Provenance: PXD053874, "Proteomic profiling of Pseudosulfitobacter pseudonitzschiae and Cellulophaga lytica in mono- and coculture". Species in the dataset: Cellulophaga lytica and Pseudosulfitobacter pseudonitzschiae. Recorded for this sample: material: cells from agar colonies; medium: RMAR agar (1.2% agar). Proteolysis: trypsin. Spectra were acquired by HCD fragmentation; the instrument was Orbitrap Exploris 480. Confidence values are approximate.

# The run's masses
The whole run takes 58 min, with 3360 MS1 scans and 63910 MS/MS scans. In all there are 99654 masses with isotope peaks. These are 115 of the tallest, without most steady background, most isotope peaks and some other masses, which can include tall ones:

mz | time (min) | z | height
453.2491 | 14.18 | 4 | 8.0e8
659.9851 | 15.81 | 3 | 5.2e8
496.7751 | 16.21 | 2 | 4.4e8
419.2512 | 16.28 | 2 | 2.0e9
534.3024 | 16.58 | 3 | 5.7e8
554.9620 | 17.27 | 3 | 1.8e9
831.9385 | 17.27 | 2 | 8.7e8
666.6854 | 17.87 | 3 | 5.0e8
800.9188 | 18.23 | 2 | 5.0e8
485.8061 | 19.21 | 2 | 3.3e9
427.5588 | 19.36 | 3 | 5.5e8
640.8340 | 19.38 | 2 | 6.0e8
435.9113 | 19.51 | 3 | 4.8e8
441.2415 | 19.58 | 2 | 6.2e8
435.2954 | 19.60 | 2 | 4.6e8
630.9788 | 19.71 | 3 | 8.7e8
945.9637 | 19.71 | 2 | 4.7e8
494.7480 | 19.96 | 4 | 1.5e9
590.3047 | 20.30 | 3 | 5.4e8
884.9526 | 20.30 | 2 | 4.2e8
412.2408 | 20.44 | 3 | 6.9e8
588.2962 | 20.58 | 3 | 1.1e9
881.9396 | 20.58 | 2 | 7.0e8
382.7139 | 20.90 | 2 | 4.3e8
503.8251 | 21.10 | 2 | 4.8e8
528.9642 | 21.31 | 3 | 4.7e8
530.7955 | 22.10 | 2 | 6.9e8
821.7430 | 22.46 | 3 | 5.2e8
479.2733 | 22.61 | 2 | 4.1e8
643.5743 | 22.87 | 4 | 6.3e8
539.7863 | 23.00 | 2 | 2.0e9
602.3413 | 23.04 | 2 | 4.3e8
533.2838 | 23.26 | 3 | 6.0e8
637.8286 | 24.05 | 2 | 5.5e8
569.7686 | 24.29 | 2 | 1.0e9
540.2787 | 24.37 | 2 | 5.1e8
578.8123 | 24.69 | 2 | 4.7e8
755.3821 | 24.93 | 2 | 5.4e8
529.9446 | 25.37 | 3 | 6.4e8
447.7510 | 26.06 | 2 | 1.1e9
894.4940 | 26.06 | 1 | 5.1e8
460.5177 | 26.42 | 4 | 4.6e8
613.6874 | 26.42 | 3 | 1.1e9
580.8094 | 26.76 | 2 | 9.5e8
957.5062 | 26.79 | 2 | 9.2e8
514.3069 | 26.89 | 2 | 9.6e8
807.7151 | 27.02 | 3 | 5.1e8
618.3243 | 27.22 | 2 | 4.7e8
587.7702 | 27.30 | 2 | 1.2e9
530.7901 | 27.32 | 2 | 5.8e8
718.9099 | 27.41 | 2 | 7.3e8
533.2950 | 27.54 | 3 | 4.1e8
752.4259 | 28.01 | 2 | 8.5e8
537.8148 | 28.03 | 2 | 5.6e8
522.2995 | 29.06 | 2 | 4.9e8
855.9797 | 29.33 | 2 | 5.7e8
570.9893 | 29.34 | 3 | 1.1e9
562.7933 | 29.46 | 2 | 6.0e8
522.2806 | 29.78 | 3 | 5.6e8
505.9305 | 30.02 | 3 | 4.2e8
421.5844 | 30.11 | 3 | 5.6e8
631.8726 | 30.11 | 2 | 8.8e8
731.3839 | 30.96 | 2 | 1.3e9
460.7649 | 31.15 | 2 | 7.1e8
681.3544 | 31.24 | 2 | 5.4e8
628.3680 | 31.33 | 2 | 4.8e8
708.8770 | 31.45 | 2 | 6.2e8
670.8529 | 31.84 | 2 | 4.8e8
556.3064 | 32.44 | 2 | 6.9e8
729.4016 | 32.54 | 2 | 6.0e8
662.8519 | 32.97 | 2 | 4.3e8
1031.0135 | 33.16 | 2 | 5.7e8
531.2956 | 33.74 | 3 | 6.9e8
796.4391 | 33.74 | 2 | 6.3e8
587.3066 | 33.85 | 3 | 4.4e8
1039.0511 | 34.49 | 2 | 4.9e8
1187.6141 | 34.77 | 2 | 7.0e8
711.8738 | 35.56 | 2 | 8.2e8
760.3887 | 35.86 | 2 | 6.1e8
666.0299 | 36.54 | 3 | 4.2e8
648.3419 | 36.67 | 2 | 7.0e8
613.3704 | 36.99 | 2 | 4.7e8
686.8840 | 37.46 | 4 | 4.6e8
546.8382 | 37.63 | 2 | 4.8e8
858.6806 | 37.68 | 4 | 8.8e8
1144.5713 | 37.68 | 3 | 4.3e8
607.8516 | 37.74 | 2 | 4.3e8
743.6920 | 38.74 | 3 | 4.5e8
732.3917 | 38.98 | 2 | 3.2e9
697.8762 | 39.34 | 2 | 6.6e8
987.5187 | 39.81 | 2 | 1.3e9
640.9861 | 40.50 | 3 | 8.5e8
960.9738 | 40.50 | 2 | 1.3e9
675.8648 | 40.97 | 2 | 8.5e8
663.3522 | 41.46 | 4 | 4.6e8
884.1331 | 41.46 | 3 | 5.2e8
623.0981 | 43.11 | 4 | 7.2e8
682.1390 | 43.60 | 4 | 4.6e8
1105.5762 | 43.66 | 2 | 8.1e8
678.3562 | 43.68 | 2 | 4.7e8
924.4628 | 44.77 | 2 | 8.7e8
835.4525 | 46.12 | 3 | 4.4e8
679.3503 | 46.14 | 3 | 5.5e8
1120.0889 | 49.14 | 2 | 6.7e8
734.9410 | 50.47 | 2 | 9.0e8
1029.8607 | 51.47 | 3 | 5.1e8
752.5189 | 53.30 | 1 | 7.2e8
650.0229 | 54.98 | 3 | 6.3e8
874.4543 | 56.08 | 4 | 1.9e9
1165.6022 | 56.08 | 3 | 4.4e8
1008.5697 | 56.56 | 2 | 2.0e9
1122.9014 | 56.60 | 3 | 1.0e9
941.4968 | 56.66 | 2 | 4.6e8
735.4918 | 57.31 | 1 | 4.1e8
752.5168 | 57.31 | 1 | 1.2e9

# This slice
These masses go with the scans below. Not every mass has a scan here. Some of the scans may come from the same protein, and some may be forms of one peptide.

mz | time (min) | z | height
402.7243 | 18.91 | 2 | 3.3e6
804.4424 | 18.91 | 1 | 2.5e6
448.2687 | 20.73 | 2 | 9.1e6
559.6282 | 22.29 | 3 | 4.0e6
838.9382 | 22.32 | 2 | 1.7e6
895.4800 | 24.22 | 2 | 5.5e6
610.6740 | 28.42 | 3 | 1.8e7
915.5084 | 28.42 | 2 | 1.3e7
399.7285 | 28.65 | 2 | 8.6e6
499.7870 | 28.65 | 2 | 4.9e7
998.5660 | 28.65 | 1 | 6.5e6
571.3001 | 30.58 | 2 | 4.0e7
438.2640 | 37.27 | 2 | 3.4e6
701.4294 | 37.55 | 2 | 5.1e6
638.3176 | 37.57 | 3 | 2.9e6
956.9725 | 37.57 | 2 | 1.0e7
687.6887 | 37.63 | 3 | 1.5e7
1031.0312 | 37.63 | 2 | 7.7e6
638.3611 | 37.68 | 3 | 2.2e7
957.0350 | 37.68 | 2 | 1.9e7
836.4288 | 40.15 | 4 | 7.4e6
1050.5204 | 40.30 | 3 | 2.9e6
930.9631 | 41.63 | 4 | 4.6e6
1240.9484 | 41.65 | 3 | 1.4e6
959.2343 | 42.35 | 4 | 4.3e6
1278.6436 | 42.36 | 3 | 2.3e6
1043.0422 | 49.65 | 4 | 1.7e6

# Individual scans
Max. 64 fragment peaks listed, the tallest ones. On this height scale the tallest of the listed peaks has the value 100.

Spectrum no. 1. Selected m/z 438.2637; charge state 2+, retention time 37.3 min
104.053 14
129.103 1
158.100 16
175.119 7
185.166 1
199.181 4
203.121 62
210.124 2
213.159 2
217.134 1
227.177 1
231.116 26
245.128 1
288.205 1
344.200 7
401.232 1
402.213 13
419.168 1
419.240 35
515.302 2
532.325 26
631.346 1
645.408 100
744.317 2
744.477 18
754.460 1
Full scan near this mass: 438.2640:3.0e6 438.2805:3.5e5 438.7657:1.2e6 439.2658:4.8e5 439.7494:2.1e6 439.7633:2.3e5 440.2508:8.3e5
What each peak is: none
Peptide call: not identified

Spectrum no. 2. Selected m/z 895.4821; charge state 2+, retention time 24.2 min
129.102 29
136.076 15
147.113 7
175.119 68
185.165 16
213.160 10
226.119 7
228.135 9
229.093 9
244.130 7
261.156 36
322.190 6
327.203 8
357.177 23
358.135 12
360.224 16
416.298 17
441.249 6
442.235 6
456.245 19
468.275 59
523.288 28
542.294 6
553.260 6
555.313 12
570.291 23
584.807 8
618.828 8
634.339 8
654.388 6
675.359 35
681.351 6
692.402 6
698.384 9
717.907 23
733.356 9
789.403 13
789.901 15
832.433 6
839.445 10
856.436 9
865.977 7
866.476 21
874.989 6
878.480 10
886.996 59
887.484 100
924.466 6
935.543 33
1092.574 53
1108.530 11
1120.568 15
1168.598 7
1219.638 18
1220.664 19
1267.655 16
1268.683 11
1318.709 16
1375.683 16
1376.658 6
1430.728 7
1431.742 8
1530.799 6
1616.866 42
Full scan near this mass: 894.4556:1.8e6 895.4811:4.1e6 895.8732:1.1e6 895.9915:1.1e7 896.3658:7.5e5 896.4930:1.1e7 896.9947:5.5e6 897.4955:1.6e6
What each peak is:
ion	m/z
y1	147.113
y2	261.156
y3	360.224
y4	523.288
y7	866.476
y9	1092.574
y10	1220.664
y11^2	675.359
y13^2	789.403
b2	213.160
b3	327.203
b4	441.249
b5	570.291
b6	698.384
b10	1168.598
b10^2	584.807
b11	1267.655
b11^2	634.339
b12	1430.728
y1-18	129.102
y2-17	244.130
b5-17	553.260
b6-17	681.351
a2	185.165
a5	542.294
internal NNE	358.135
internal PEPFVY	733.356
imm(Y)	136.076
y13^2 iso1	789.901
b12 iso1	1431.742
Peptide call: LVNNEKPEPFVYVNK (99%)

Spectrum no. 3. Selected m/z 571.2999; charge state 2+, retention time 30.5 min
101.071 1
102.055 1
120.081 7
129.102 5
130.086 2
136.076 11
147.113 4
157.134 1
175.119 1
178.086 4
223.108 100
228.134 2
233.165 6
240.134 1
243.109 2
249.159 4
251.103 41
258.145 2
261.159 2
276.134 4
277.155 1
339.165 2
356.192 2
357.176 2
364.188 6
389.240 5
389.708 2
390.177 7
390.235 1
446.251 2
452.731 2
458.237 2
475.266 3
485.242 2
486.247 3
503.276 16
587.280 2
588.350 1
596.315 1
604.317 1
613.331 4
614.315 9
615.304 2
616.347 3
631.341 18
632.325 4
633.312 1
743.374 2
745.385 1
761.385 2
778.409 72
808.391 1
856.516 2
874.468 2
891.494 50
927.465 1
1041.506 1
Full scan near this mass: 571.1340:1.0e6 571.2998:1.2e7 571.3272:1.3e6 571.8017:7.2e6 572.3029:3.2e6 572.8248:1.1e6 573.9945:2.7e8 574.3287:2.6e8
What each peak is:
ion	m/z
y1	147.113
y3	389.240
y5	631.341
y6	778.409
y6^2	389.708
y7	891.494
y7^2	446.251
b2	251.103
b3	364.188
y1-18	129.102
y1-17	130.086
y2-18	258.145
y5-18	613.331
y5-17	614.315
y6-17	761.385
y7-17	874.468
a2	223.108
internal NL	228.134
internal IF-28	233.165
internal QN	243.109
internal YI-28	249.159
internal IF	261.159
internal FQ	276.134
internal YI	277.155
internal NLE-18	339.165
internal QNL	356.192
internal NLE	357.176
internal FQN	390.177
imm(Q)	101.071
imm(E)	102.055
imm(F)	120.081
imm(Y)	136.076
Peptide call: SYIFQNLEK (99%)

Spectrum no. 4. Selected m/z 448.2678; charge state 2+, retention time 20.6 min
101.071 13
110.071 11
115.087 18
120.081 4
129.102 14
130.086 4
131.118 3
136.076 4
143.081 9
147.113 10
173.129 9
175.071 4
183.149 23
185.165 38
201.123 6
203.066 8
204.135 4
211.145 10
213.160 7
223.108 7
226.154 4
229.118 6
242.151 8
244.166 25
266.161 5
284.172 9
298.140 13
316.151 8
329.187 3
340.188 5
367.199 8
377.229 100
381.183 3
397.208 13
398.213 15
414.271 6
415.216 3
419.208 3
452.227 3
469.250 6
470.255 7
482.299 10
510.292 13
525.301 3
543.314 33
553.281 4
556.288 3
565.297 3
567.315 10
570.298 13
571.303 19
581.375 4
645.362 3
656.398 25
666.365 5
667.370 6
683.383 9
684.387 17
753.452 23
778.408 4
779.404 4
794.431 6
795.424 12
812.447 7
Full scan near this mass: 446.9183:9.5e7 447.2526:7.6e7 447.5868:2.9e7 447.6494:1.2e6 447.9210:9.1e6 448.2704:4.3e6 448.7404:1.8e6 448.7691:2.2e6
What each peak is:
ion	m/z
y1	147.113
y2	244.166
y4	414.271
y5	543.314
y6	656.398
y7	753.452
y7^2	377.229
b2	143.081
y1-18	129.102
y1-17	130.086
y2-18	226.154
y5-18	525.301
a2	115.087
internal PIE	340.188
internal PIEG	397.208
internal PIEGL	510.292
Peptide call: AAPIEGLPK (98%)

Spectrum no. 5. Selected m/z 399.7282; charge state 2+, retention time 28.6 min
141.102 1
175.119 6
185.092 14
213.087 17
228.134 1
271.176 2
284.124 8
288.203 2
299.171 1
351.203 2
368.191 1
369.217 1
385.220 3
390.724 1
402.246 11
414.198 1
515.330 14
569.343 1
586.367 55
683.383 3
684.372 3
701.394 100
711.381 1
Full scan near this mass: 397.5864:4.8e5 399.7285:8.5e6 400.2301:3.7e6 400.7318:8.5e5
What each peak is:
ion	m/z
y1	175.119
y2	288.203
y3	402.246
y4	515.330
y5	586.367
y6	701.394
y6^2	351.203
b2	213.087
b3	284.124
y2-17	271.176
y3-17	385.220
y5-17	569.343
y6-18	683.383
y6-17	684.372
a2	185.092
parent-18^2	390.724
internal LN	228.134
internal ALN	299.171
internal DALN	414.198
Peptide call: PDALNLR (99%)

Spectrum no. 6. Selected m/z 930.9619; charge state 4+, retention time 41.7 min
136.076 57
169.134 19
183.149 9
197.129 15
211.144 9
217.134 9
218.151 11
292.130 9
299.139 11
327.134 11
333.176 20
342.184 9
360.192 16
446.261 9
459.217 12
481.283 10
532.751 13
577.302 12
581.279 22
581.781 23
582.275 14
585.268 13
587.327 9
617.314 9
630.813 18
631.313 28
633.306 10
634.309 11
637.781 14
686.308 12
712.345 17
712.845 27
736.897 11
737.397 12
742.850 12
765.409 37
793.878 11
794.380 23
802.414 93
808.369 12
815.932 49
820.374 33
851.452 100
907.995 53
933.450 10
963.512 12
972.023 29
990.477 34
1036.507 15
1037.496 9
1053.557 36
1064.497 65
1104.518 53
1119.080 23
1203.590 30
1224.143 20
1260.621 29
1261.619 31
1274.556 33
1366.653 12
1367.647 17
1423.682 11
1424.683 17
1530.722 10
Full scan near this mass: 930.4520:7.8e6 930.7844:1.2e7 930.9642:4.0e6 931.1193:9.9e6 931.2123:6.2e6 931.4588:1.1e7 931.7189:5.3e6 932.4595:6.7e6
What each peak is:
ion	m/z
y8^2	481.283
y10^2	587.327
y13^2	736.897
y14^2	765.409
y15^2	815.932
y16^2	851.452
y17^2	907.995
y18^2	972.023
y19^2	1053.557
y20^2	1119.080
y22^2	1224.143
b5	585.268
b10	1274.556
b10^2	637.781
b11^2	686.308
b12^2	742.850
b13^2	808.369
y18-17^2	963.512
internal PLM	342.184
internal YPV	360.192
internal PLMYQ	633.306
imm(Y)	136.076
y13^2 iso1	737.397
Peptide call: IDQNNYHNFQPLMYQIATGGLEPDSIAYPVRR (90%)

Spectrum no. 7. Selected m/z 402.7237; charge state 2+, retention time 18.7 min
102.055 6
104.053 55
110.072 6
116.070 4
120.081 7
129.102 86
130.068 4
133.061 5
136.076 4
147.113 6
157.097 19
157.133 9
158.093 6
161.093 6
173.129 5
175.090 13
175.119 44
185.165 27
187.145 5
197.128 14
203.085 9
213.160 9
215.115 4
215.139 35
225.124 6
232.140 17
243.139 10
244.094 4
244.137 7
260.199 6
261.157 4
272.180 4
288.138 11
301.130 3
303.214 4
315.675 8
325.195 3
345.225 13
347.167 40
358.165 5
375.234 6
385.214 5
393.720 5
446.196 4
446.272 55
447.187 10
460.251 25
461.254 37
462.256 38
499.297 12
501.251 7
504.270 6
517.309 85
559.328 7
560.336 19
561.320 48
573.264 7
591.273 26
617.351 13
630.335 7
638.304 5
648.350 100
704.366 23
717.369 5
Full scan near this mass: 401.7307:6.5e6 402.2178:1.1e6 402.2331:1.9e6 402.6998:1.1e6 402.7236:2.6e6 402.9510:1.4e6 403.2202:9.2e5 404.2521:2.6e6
What each peak is:
ion	m/z
y1	175.119
y2	232.140
y3	345.225
y4	446.272
y5	517.309
y6	648.350
b2	157.097
b3	288.138
y1-17	158.093
y2-17	215.115
y5-18	499.297
y6-18^2	315.675
a2	129.102
parent-18^2	393.720
internal MA-28	175.090
internal TI-28	187.145
internal TI-18	197.128
internal MA	203.085
internal TI	215.139
imm(M)	104.053
Peptide call: GVMATIGR (99%)

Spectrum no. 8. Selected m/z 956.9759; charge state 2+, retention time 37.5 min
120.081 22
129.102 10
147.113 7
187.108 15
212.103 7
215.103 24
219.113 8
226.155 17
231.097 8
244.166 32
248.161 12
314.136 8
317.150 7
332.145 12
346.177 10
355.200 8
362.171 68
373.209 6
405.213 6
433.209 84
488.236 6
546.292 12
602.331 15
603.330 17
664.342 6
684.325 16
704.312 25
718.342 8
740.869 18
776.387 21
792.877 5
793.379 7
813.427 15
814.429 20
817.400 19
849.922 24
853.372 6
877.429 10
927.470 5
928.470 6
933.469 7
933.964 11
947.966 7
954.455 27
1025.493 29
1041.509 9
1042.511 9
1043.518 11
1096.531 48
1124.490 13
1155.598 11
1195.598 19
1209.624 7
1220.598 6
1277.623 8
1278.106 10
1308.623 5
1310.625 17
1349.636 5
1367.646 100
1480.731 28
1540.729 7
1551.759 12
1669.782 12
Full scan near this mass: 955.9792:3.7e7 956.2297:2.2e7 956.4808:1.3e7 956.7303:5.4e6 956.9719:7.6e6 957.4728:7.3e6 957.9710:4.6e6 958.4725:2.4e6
What each peak is:
ion	m/z
y1	147.113
y2	244.166
y4	488.236
y6	704.312
y8	954.455
y9	1025.493
y11	1195.598
y12	1310.625
y13	1367.646
y13^2	684.325
y14	1480.731
y14^2	740.869
y15	1551.759
y15^2	776.387
y16^2	849.922
b2	215.103
b3	362.171
b4	433.209
b5	546.292
b7	718.342
b12	1209.624
b16	1669.782
y1-18	129.102
y2-18	226.155
y13-18	1349.636
a2	187.108
a4	405.213
parent-18^2	947.966
internal FA	219.113
imm(F)	120.081
Peptide call: DVFAIGDVAAHISEEDPK (50%); DVFAIGDVAAHISEDEPK (35%)

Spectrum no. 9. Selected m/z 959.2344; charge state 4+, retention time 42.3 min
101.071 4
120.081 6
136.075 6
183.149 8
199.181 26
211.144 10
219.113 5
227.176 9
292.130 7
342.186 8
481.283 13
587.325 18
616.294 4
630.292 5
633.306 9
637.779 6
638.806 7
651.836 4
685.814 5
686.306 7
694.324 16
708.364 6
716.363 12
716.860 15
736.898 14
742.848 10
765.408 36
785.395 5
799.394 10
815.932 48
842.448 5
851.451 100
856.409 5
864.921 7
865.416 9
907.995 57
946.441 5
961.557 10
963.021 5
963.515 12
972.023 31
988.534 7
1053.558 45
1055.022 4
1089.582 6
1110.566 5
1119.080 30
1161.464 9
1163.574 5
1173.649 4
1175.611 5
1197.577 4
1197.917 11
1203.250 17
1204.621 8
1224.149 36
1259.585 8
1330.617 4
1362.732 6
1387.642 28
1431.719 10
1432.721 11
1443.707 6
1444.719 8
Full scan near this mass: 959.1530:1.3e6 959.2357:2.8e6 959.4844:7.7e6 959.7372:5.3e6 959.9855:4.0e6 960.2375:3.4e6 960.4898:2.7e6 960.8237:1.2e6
Against scan 6, the neutral mass is about 113.09 Da heavier. The peaks in common include that scan's y14^2, y15^2, y16^2, y17^2, y18^2, y19^2, y20^2 and y22^2. Moved by the same mass, divided by the ion's charge: that scan's b10 to 1387.642 (b11 here), b10^2 to 694.324 (b11^2 here), b11^2 to 742.848 (b12^2 here), b12^2 to 799.394 (b13^2 here), b13^2 to 864.921 (b14^2 here).
What each peak is:
ion	m/z
y8	961.557
y8^2	481.283
y10	1173.649
y10^2	587.325
y11^2	651.836
y13^2	736.898
y14^2	765.408
y15^2	815.932
y16^2	851.451
y17^2	907.995
y18^2	972.023
y19^2	1053.558
y20^2	1119.080
y21^2	1175.611
y22^2	1224.149
y31^3	1203.250
b2	227.176
b10	1259.585
b10^2	630.292
b11	1387.642
b11^2	694.324
b12^2	742.848
b13^2	799.394
b14^2	864.921
b15^2	946.441
y16-18^2	842.448
y18-18^2	963.021
y18-17^2	963.515
y20-17^2	1110.566
b11-17^2	685.814
b14-17^2	856.409
a2	199.181
internal PL-28	183.149
internal PL	211.144
internal YQ	292.130
internal PLM	342.186
internal PLMYQ	633.306
imm(Q)	101.071
imm(F)	120.081
imm(Y)	136.075
b14^2 iso1	865.416
Peptide call: LIDQNNYHNFQPLMYQIATGGLEPDSIAYPVRR (90%)

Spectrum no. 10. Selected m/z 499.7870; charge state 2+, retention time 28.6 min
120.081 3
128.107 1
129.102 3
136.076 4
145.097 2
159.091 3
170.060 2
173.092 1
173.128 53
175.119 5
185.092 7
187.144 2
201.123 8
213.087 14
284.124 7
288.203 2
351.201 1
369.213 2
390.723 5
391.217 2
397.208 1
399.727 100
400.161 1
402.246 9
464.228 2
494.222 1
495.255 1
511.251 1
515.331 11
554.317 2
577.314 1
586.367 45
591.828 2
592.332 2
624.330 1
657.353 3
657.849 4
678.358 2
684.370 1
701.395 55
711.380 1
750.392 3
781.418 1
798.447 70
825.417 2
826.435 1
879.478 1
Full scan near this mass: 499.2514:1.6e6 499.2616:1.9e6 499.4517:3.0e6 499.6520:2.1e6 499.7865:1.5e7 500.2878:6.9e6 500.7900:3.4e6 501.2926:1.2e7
Against scan 5, this peptide measures about 200.12 Da heavier. The two peak together, so the shorter may have broken off the longer in the ion source. Shared peaks include that scan's y1, y2, y3, y4, y5, y6 and y6^2.
What each peak is:
ion	m/z
y1	175.119
y2	288.203
y3	402.246
y4	515.331
y5	586.367
y6	701.395
y6^2	351.201
y7	798.447
y7^2	399.727
b2	201.123
y6-17	684.370
y7-17	781.418
y7-18^2	390.723
y7-17^2	391.217
a2	173.128
internal PD-28	185.092
internal PD	213.087
internal PDA	284.124
internal IPDA	397.208
internal PDALN	511.251
Peptide call: SIPDALNLR (99%)

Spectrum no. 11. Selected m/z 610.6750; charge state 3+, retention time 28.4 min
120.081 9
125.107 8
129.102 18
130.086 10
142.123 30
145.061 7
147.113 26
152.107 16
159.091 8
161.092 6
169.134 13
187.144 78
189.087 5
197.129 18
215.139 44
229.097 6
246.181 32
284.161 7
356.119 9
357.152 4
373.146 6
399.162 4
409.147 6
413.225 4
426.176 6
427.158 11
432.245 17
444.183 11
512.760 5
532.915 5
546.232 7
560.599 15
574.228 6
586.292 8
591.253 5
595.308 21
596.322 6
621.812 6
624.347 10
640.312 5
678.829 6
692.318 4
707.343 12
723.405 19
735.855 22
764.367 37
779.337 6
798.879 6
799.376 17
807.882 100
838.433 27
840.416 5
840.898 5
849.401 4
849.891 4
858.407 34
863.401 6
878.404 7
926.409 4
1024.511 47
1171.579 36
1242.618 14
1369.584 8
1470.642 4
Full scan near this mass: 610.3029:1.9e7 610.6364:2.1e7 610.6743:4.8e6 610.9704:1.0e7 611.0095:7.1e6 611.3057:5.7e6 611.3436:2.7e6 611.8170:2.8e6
What each peak is:
ion	m/z
y1	147.113
y12^2	624.347
y1-18	129.102
y1-17	130.086
Peptide call: GLPMLAPVAQQQGAHLAK (60%)

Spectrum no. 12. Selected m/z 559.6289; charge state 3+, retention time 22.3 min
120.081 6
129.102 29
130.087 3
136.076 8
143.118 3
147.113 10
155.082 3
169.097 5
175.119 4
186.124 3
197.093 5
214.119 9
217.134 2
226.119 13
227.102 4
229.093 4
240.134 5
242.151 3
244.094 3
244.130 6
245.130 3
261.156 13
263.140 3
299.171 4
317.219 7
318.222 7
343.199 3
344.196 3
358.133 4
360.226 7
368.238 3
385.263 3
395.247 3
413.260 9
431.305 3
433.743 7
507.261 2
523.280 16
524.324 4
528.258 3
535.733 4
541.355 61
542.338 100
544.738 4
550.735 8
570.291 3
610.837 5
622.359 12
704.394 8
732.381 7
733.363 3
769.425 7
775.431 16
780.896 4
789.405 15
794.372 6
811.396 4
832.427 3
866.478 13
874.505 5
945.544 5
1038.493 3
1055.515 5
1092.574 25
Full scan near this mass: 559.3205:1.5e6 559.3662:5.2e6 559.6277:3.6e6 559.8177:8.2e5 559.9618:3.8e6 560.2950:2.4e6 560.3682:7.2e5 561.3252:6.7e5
Against scan 2, the neutral mass is about 113.08 Da lighter. Recurring here: scan 2's y1, y2, y3, y7, y9 and y13^2. Moved by the same mass, divided by the ion's charge: that scan's b3 to 214.119 (b2 here), b10 to 1055.515 (b9 here), b10^2 to 528.258 (b9^2 here).
What each peak is:
ion	m/z
y1	147.113
y2	261.156
y3	360.226
y5	622.359
y6	769.425
y7	866.478
y7^2	433.743
y9	1092.574
y10^2	610.837
y12^2	732.381
y13^2	789.405
b2	214.119
b7	811.396
b9	1055.515
b9^2	528.258
y1-18	129.102
y1-17	130.087
y2-17	244.130
y3-17	343.199
y13-17^2	780.896
b2-17	197.093
b7-17	794.372
b9-17	1038.493
a2	186.124
internal PFV	344.196
internal PFVY	507.261
internal PEPFV	570.291
imm(F)	120.081
imm(Y)	136.076
Peptide call: VNNEKPEPFVYVNK (99%)

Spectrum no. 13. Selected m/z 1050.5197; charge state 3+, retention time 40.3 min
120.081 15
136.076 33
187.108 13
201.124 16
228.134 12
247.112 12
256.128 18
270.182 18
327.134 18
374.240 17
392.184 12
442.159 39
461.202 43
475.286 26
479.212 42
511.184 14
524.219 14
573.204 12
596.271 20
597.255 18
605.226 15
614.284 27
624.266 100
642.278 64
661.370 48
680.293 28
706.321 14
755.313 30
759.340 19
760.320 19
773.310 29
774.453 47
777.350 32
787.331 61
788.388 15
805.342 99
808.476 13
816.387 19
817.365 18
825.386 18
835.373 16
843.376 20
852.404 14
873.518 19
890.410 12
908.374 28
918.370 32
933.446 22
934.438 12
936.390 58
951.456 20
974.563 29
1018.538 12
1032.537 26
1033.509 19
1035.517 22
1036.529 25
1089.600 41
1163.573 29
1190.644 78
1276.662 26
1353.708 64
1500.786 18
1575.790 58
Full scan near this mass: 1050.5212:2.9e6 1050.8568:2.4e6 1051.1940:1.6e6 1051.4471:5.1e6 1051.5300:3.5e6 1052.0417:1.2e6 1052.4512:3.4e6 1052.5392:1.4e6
What each peak is:
ion	m/z
y4	374.240
y5	475.286
y6	661.370
y7	774.453
y8	873.518
y9	974.563
y10	1089.600
y11	1190.644
y12	1353.708
y13	1500.786
b2	187.108
b6	680.293
b9	1035.517
b10	1163.573
b11	1276.662
b15^2	825.386
b3-18	256.128
b15-18^2	816.387
b16-17^2	890.410
internal AGV	228.134
imm(F)	120.081
imm(Y)	136.076
b9 iso1	1036.529
Peptide call: VSSYENNKLQIGDNSFYTDTVIWTAGVK (99%)

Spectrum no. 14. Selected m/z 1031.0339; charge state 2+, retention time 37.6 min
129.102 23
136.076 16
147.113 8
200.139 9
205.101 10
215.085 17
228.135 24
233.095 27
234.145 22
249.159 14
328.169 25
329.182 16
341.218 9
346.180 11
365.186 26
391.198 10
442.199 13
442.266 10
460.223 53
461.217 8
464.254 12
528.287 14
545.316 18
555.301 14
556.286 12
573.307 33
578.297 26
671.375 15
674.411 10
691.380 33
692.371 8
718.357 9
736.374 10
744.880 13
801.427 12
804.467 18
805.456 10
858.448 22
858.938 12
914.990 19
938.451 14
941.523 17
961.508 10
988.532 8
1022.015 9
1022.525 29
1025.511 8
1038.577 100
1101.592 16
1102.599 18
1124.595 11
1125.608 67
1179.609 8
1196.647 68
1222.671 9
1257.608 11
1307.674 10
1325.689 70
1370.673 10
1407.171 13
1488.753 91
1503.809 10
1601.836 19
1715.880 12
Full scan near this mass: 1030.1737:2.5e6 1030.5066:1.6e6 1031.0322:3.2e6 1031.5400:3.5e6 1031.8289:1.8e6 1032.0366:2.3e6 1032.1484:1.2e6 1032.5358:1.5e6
What each peak is:
ion	m/z
y1	147.113
y2	234.145
y3	365.186
y4	464.254
y5	578.297
y6	691.380
y7	804.467
y8	941.523
y9	1038.577
y10	1125.608
y11	1196.647
y12	1325.689
y13	1488.753
y13^2	744.880
y14	1601.836
y14^2	801.427
y15	1715.880
y15^2	858.448
y16^2	914.990
b2	233.095
b3	346.180
b4	460.223
b5	573.307
b6	736.374
b12	1370.673
y1-18	129.102
y12-18	1307.674
b2-18	215.085
b3-18	328.169
b5-18	555.301
b5-17	556.286
b6-18	718.357
a2	205.101
a5	545.316
parent-18^2	1022.015
parent-17^2	1022.525
internal IN-28	200.139
internal IN	228.135
internal TIN	329.182
internal INL	341.218
internal NLY	391.198
internal TINL	442.266
imm(Y)	136.076
Peptide call: MTINLYEASPHLLNVMSK (99%)

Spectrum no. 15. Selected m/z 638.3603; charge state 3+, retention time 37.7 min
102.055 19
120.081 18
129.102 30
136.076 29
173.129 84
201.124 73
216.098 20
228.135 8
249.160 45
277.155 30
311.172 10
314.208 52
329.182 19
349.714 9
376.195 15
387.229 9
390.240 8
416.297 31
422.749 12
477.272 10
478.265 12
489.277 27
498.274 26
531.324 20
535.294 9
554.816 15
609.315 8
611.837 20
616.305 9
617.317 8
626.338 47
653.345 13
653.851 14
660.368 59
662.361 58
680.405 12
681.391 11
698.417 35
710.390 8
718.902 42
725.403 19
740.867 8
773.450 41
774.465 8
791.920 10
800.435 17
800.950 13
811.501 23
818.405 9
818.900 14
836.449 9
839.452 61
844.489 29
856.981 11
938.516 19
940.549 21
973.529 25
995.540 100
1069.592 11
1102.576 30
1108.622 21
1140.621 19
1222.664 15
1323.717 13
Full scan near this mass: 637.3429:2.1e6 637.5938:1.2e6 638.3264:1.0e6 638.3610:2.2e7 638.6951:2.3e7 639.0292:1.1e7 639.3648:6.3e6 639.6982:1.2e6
What each peak is:
ion	m/z
y3	376.195
y4	489.277
y5	626.338
y6	725.403
y7	839.452
y8	938.516
y9	995.540
y9^2	498.274
y10	1108.622
y10^2	554.816
y11	1222.664
y11^2	611.837
y12	1323.717
y12^2	662.361
y13^2	718.902
y14^2	800.435
y15^2	856.981
b2	201.124
b3	314.208
b4	477.272
y5-17	609.315
y12-17^2	653.851
y13-17^2	710.390
y14-17^2	791.920
a2	173.129
internal TN	216.098
internal NL	228.135
internal LY-28	249.160
internal LY	277.155
internal LTN-18	311.172
internal LTN	329.182
internal LLY	390.240
imm(Y)	136.076
Peptide call: SLLYLTNLGVNVHLNSR (99%)

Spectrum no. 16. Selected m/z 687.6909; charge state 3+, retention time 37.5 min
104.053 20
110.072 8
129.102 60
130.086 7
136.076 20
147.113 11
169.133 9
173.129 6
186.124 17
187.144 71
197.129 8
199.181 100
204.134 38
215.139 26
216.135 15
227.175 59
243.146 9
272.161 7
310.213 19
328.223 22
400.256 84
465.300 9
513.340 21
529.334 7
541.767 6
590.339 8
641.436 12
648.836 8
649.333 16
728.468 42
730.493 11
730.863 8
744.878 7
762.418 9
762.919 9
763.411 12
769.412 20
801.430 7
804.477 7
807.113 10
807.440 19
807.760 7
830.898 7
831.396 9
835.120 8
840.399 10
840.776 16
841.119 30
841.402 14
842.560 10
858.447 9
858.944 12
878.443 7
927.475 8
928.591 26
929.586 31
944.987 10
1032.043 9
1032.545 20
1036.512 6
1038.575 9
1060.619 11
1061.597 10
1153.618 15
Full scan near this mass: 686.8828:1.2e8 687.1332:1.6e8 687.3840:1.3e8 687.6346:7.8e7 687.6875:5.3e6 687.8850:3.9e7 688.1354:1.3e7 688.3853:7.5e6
The same neutral mass as scan 14, at another charge and at about the same time. Recurring here: that scan's y1, y7, y9, y13^2, y14^2 and y15^2.
What each peak is:
ion	m/z
y1	147.113
y7	804.477
y9	1038.575
y13^2	744.878
y14^2	801.430
y15^2	858.447
y1-18	129.102
y1-17	130.086
y2-18	216.135
imm(M)	104.053
imm(H)	110.072
imm(Y)	136.076
y15^2 iso1	858.944
Peptide call: MTINLYEASPHLLNVMSK (90%)
Likely interfering peptide: ILTLGGKPLHTFEDYMSISKLPVGK/4 at m/z 686.88, with y2 204.134, b2 227.175, b3 328.223, y4 400.256, y5 513.340, y6 641.436, y7 728.468, y9 928.591

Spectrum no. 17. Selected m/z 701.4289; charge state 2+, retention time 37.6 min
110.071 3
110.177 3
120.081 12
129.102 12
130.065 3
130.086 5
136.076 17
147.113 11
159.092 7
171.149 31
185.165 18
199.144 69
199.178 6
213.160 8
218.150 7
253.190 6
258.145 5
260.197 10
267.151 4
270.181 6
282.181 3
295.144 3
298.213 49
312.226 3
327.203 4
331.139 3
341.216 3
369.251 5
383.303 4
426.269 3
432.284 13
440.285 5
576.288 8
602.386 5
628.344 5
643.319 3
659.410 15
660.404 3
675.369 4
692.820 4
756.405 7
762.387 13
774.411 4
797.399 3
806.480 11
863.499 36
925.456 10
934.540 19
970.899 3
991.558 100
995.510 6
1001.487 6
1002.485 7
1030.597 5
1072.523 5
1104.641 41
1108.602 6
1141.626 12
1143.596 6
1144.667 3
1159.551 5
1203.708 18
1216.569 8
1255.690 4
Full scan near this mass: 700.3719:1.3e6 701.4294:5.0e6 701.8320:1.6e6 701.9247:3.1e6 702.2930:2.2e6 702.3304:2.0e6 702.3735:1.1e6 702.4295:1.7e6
What each peak is:
ion	m/z
y1	147.113
y2	218.150
y4	432.284
y6	602.386
y7	659.410
y8	806.480
y9	863.499
y10	934.540
y11	991.558
y12	1104.641
y13	1203.708
b2	199.144
b3	298.213
y1-18	129.102
y1-17	130.086
a2	171.149
internal VI-28	185.165
internal VI	213.160
internal VIG	270.181
internal VVI	312.226
internal VIGA	341.216
internal VVIG	369.251
imm(F)	120.081
Peptide call: VVVIGAGFGGITIAK (99%)
Likely interfering peptide: WGSFYSVGASWR/2 at m/z 701.83, with b3 331.139, y5 576.288, y7 762.387, y8 925.456, y9 1072.523, y10 1159.551, y11 1216.569

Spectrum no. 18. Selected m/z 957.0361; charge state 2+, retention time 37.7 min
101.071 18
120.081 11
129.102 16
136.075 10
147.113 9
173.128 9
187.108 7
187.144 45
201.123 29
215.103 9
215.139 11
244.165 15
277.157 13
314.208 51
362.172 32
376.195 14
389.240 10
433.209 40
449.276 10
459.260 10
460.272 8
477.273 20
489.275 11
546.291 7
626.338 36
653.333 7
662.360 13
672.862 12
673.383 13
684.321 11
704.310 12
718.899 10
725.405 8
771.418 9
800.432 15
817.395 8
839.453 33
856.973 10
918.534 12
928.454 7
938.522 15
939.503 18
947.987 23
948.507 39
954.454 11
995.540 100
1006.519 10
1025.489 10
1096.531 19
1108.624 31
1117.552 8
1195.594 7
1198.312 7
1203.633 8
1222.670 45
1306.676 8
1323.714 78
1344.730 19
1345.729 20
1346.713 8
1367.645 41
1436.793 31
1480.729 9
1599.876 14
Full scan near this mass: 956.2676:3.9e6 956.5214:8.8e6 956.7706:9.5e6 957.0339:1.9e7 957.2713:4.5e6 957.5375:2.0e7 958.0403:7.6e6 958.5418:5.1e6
The same neutral mass as scan 15, at another charge and at about the same time. The peaks in common include that scan's y9, y10, y11, y12, y12^2, y13^2, y14^2 and y15^2.
What each peak is:
ion	m/z
y3	376.195
y4	489.275
y5	626.338
y6	725.405
y7	839.453
y8	938.522
y9	995.540
y10	1108.624
y11	1222.670
y12	1323.714
y12^2	662.360
y13	1436.793
y13^2	718.899
y14	1599.876
y14^2	800.432
y15^2	856.973
b2	201.123
b3	314.208
b4	477.273
b8	918.534
y12-17	1306.676
b4-18	459.260
b6-18	673.383
a2	173.128
a4	449.276
parent-17^2	948.507
internal LT-28	187.144
internal LT	215.139
internal LY	277.157
imm(Y)	136.075
Peptide call: SLLYLTNLGVNVHLNSR (99%)
Likely interfering peptide: DVFAIGDVAAHISEEDPK/2 at m/z 956.98, with y1 147.113, b2 215.103, y2 244.165, b3 362.172, b4 433.209, b5 546.291, y6 704.310, y7 817.395, y8 954.454, y9 1025.489, y10 1096.531, y11 1195.594, y13 1367.645, y14 1480.729

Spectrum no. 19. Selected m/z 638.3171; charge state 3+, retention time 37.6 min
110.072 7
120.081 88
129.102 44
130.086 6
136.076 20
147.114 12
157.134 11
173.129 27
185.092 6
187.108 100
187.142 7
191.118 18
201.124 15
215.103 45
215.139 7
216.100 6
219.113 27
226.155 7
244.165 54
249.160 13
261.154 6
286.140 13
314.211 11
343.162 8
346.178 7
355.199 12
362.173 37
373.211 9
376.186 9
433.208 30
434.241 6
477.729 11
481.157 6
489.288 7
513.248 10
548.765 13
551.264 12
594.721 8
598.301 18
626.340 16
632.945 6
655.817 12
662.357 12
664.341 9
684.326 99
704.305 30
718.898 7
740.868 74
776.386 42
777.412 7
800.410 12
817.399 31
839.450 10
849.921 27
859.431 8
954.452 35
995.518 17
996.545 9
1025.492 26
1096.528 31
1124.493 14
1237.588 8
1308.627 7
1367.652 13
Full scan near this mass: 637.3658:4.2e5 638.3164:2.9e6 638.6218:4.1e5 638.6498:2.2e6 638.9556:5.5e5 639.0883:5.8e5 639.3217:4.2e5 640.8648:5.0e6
What each peak is:
ion	m/z
y1	147.114
y2	244.165
y6	704.305
y8	954.452
y8^2	477.729
y9	1025.492
y9^2	513.248
y11^2	598.301
y12^2	655.817
y13	1367.652
y13^2	684.326
y14^2	740.868
y15^2	776.386
y16^2	849.921
b2	215.103
b3	362.173
b4	433.208
y1-18	129.102
y1-17	130.086
y2-18	226.155
a2	187.108
internal IS-28	173.129
internal FA-28	191.118
internal IS	201.124
internal FA	219.113
internal IGD	286.140
internal GDVA	343.162
imm(H)	110.072
imm(F)	120.081
Peptide call: DVFAIGDVAAHISEEDPK (98%)

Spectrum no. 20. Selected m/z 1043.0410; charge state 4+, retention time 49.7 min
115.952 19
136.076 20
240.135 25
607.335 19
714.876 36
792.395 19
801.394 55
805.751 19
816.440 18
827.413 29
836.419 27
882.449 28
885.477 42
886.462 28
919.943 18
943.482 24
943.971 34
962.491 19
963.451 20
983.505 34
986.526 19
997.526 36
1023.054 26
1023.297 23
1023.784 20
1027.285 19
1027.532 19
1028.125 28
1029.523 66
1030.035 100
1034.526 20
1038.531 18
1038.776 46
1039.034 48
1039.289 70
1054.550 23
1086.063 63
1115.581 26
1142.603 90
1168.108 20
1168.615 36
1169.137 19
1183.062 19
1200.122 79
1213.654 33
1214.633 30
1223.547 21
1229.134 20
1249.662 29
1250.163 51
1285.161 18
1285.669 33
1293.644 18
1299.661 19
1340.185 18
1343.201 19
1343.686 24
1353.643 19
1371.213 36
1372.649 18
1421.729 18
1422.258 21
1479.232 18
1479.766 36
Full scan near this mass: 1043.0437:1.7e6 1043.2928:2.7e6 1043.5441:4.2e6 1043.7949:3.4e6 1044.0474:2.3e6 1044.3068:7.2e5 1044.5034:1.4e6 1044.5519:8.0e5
What each peak is: none
Peptide call: no reliable match

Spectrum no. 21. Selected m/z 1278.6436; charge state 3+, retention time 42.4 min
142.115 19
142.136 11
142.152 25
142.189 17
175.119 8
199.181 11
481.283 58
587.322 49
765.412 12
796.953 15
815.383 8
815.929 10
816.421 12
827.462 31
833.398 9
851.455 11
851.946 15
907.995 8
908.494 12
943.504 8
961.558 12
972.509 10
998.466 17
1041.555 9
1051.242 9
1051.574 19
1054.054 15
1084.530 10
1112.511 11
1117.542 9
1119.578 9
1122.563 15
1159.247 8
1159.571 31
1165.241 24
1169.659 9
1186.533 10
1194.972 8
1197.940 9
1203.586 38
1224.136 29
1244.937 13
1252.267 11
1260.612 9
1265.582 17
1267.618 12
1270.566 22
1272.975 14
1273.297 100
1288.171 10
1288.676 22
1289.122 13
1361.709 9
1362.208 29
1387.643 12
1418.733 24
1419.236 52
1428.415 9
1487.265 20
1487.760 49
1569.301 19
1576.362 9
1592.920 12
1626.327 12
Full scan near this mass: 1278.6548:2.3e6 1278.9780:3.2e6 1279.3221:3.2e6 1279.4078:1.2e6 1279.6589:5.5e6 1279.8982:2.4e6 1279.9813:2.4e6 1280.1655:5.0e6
The same neutral mass as scan 9, in a different charge state and at about the same time. Recurring here: scan 9's y8, y8^2, y10^2, y14^2, y15^2, y16^2, y17^2 and y22^2.
What each peak is:
ion	m/z
y1	175.119
y8	961.558
y8^2	481.283
y10^2	587.322
y14^2	765.412
y15^2	815.929
y16^2	851.455
y17^2	907.995
y22^2	1224.136
y23^2	1288.171
y24^2	1361.709
y25^2	1418.733
y26^2	1487.265
b8	998.466
b9	1112.511
b11	1387.643
a2	199.181
parent-17^3	1272.975
y17^2 iso1	908.494
y23^2 iso1	1288.676
y24^2 iso1	1362.208
y25^2 iso1	1419.236
y26^2 iso1	1487.760
Peptide call: LIDQNNYHNFQPLMYQIATGGLEPDSIAYPVRR (90%)

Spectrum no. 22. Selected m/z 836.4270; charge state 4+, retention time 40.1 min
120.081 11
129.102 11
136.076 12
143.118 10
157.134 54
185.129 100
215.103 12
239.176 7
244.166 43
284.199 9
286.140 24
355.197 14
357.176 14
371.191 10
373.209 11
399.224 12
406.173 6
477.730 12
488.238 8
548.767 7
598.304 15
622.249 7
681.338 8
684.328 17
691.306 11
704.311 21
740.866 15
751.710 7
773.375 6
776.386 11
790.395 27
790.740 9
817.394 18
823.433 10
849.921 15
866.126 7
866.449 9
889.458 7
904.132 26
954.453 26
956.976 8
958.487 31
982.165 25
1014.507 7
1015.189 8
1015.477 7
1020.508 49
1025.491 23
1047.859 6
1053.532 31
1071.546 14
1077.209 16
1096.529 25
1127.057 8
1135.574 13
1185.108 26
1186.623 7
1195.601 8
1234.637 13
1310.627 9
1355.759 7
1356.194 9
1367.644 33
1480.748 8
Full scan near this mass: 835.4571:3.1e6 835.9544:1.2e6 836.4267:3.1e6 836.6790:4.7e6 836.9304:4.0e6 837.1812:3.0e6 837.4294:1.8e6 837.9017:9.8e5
Compared with scan 19, the neutral mass is about 1429.75 Da heavier. The peaks in common include scan 19's y8^2, y9, y11^2, y13, y13^2, y14^2, y15^2 and y16^2.
What each peak is:
ion	m/z
y2	244.166
y4	488.238
y6	704.311
y7	817.394
y8	954.453
y8^2	477.730
y9	1025.491
y10	1096.529
y10^2	548.767
y11	1195.601
y11^2	598.304
y12	1310.627
y13	1367.644
y13^2	684.328
y14	1480.748
y14^2	740.866
y15^2	776.386
y16^2	849.921
y18^2	956.976
y20^2	1071.546
y21^2	1135.574
y22^2	1185.108
y22^3	790.395
y23^2	1234.637
y23^3	823.433
y24^3	866.126
y25^3	904.132
y26^3	958.487
y27^3	982.165
y28^3	1020.508
y29^3	1053.532
y30^3	1077.209
b2	185.129
b3	284.199
b4	399.224
y1-18	129.102
y21-17^2	1127.057
b23-17^2	1186.623
a2	157.134
internal VD	215.103
internal AVD	286.140
internal AVDA	357.176
internal YNQ	406.173
imm(F)	120.081
imm(Y)	136.076
Peptide call: IAVDAYNQVVQTKDVFAIGDVAAHISEEDPK (98%)

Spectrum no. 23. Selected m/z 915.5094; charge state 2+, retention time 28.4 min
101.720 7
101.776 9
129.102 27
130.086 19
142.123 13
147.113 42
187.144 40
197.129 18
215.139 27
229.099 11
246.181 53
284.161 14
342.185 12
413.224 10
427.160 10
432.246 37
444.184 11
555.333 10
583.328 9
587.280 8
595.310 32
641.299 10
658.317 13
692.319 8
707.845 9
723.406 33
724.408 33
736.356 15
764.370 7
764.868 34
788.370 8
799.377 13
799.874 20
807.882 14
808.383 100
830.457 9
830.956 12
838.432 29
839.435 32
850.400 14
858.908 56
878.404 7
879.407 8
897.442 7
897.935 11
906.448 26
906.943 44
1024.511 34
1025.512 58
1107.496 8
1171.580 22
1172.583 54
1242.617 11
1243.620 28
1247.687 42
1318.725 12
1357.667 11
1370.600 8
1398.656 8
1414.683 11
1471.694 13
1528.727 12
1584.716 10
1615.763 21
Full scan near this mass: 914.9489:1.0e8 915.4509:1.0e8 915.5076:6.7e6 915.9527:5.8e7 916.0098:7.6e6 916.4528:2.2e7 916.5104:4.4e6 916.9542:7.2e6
What each peak is:
ion	m/z
y1	147.113
y7	724.408
y12	1247.687
y13	1318.725
y16^2	830.457
b6	583.328
y1-18	129.102
y1-17	130.086
a6	555.333
y16^2 iso1	830.956
Peptide call: GLPMLAPVAQQQGAHLAK (90%)

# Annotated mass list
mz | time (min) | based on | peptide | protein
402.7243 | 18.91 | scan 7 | GVMATIGR | NADH:ubiquinone reductase (non-electrogenic) (F0RBK5)
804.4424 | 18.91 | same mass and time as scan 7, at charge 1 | GVMATIGR | NADH:ubiquinone reductase (non-electrogenic) (F0RBK5)
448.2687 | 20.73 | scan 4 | AAPIEGLPK | NADH:ubiquinone reductase (non-electrogenic) (F0RBK5)
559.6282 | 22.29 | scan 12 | VNNEKPEPFVYVNK | NADH:ubiquinone reductase (non-electrogenic) (F0RBK5)
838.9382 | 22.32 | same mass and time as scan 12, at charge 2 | VNNEKPEPFVYVNK | NADH:ubiquinone reductase (non-electrogenic) (F0RBK5)
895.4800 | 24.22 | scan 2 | LVNNEKPEPFVYVNK | NADH:ubiquinone reductase (non-electrogenic) (F0RBK5)
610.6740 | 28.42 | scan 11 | GLPMLAPVAQQQGAHLAK (uncertain) | NADH:ubiquinone reductase (non-electrogenic) (F0RBK5), if the peptide is right
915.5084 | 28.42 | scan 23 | GLPMLAPVAQQQGAHLAK | NADH:ubiquinone reductase (non-electrogenic) (F0RBK5)
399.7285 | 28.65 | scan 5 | PDALNLR | NADH:ubiquinone reductase (non-electrogenic) (F0RBK5)
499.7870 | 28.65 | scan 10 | SIPDALNLR | NADH:ubiquinone reductase (non-electrogenic) (F0RBK5)
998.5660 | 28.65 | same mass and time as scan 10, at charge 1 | SIPDALNLR | NADH:ubiquinone reductase (non-electrogenic) (F0RBK5)
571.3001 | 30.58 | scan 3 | SYIFQNLEK | NADH:ubiquinone reductase (non-electrogenic) (F0RBK5)
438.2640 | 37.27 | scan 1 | unknown | -
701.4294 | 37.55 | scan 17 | VVVIGAGFGGITIAK | NADH:ubiquinone reductase (non-electrogenic) (F0RBK5)
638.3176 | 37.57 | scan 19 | DVFAIGDVAAHISEEDPK | NADH:ubiquinone reductase (non-electrogenic) (F0RBK5)
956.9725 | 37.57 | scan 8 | DVFAIGDVAAHISEEDPK (uncertain) | NADH:ubiquinone reductase (non-electrogenic) (F0RBK5), if the peptide is right
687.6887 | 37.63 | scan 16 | MTINLYEASPHLLNVMSK | NADH:ubiquinone reductase (non-electrogenic) (F0RBK5)
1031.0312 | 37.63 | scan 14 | MTINLYEASPHLLNVMSK | NADH:ubiquinone reductase (non-electrogenic) (F0RBK5)
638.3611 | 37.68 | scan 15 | SLLYLTNLGVNVHLNSR | NADH:ubiquinone reductase (non-electrogenic) (F0RBK5)
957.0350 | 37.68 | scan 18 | SLLYLTNLGVNVHLNSR | NADH:ubiquinone reductase (non-electrogenic) (F0RBK5)
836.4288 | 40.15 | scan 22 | IAVDAYNQVVQTKDVFAIGDVAAHISEEDPK | NADH:ubiquinone reductase (non-electrogenic) (F0RBK5)
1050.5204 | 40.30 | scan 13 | VSSYENNKLQIGDNSFYTDTVIWTAGVK | NADH:ubiquinone reductase (non-electrogenic) (F0RBK5)
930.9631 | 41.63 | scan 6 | IDQNNYHNFQPLMYQIATGGLEPDSIAYPVRR | NADH:ubiquinone reductase (non-electrogenic) (F0RBK5)
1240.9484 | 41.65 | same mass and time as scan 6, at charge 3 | IDQNNYHNFQPLMYQIATGGLEPDSIAYPVRR | NADH:ubiquinone reductase (non-electrogenic) (F0RBK5)
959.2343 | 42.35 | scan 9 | LIDQNNYHNFQPLMYQIATGGLEPDSIAYPVRR | NADH:ubiquinone reductase (non-electrogenic) (F0RBK5)
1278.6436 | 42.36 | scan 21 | LIDQNNYHNFQPLMYQIATGGLEPDSIAYPVRR | NADH:ubiquinone reductase (non-electrogenic) (F0RBK5)
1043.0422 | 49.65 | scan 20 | unknown | -

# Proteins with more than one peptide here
- Scans 2, 3, 4, 5, 6, 7, 9, 10, 12, 13, 14, 15, 16, 17, 18, 19, 21, 22 and 23: 16 peptides of NADH:ubiquinone reductase (non-electrogenic) (Celly_2838, F0RBK5). These scans cover residues 7-21, 32-64, 126-143, 195-212, 218-271, 280-328 and 333-355 of its 419 residues. Scans 8 and 11 may belong here too.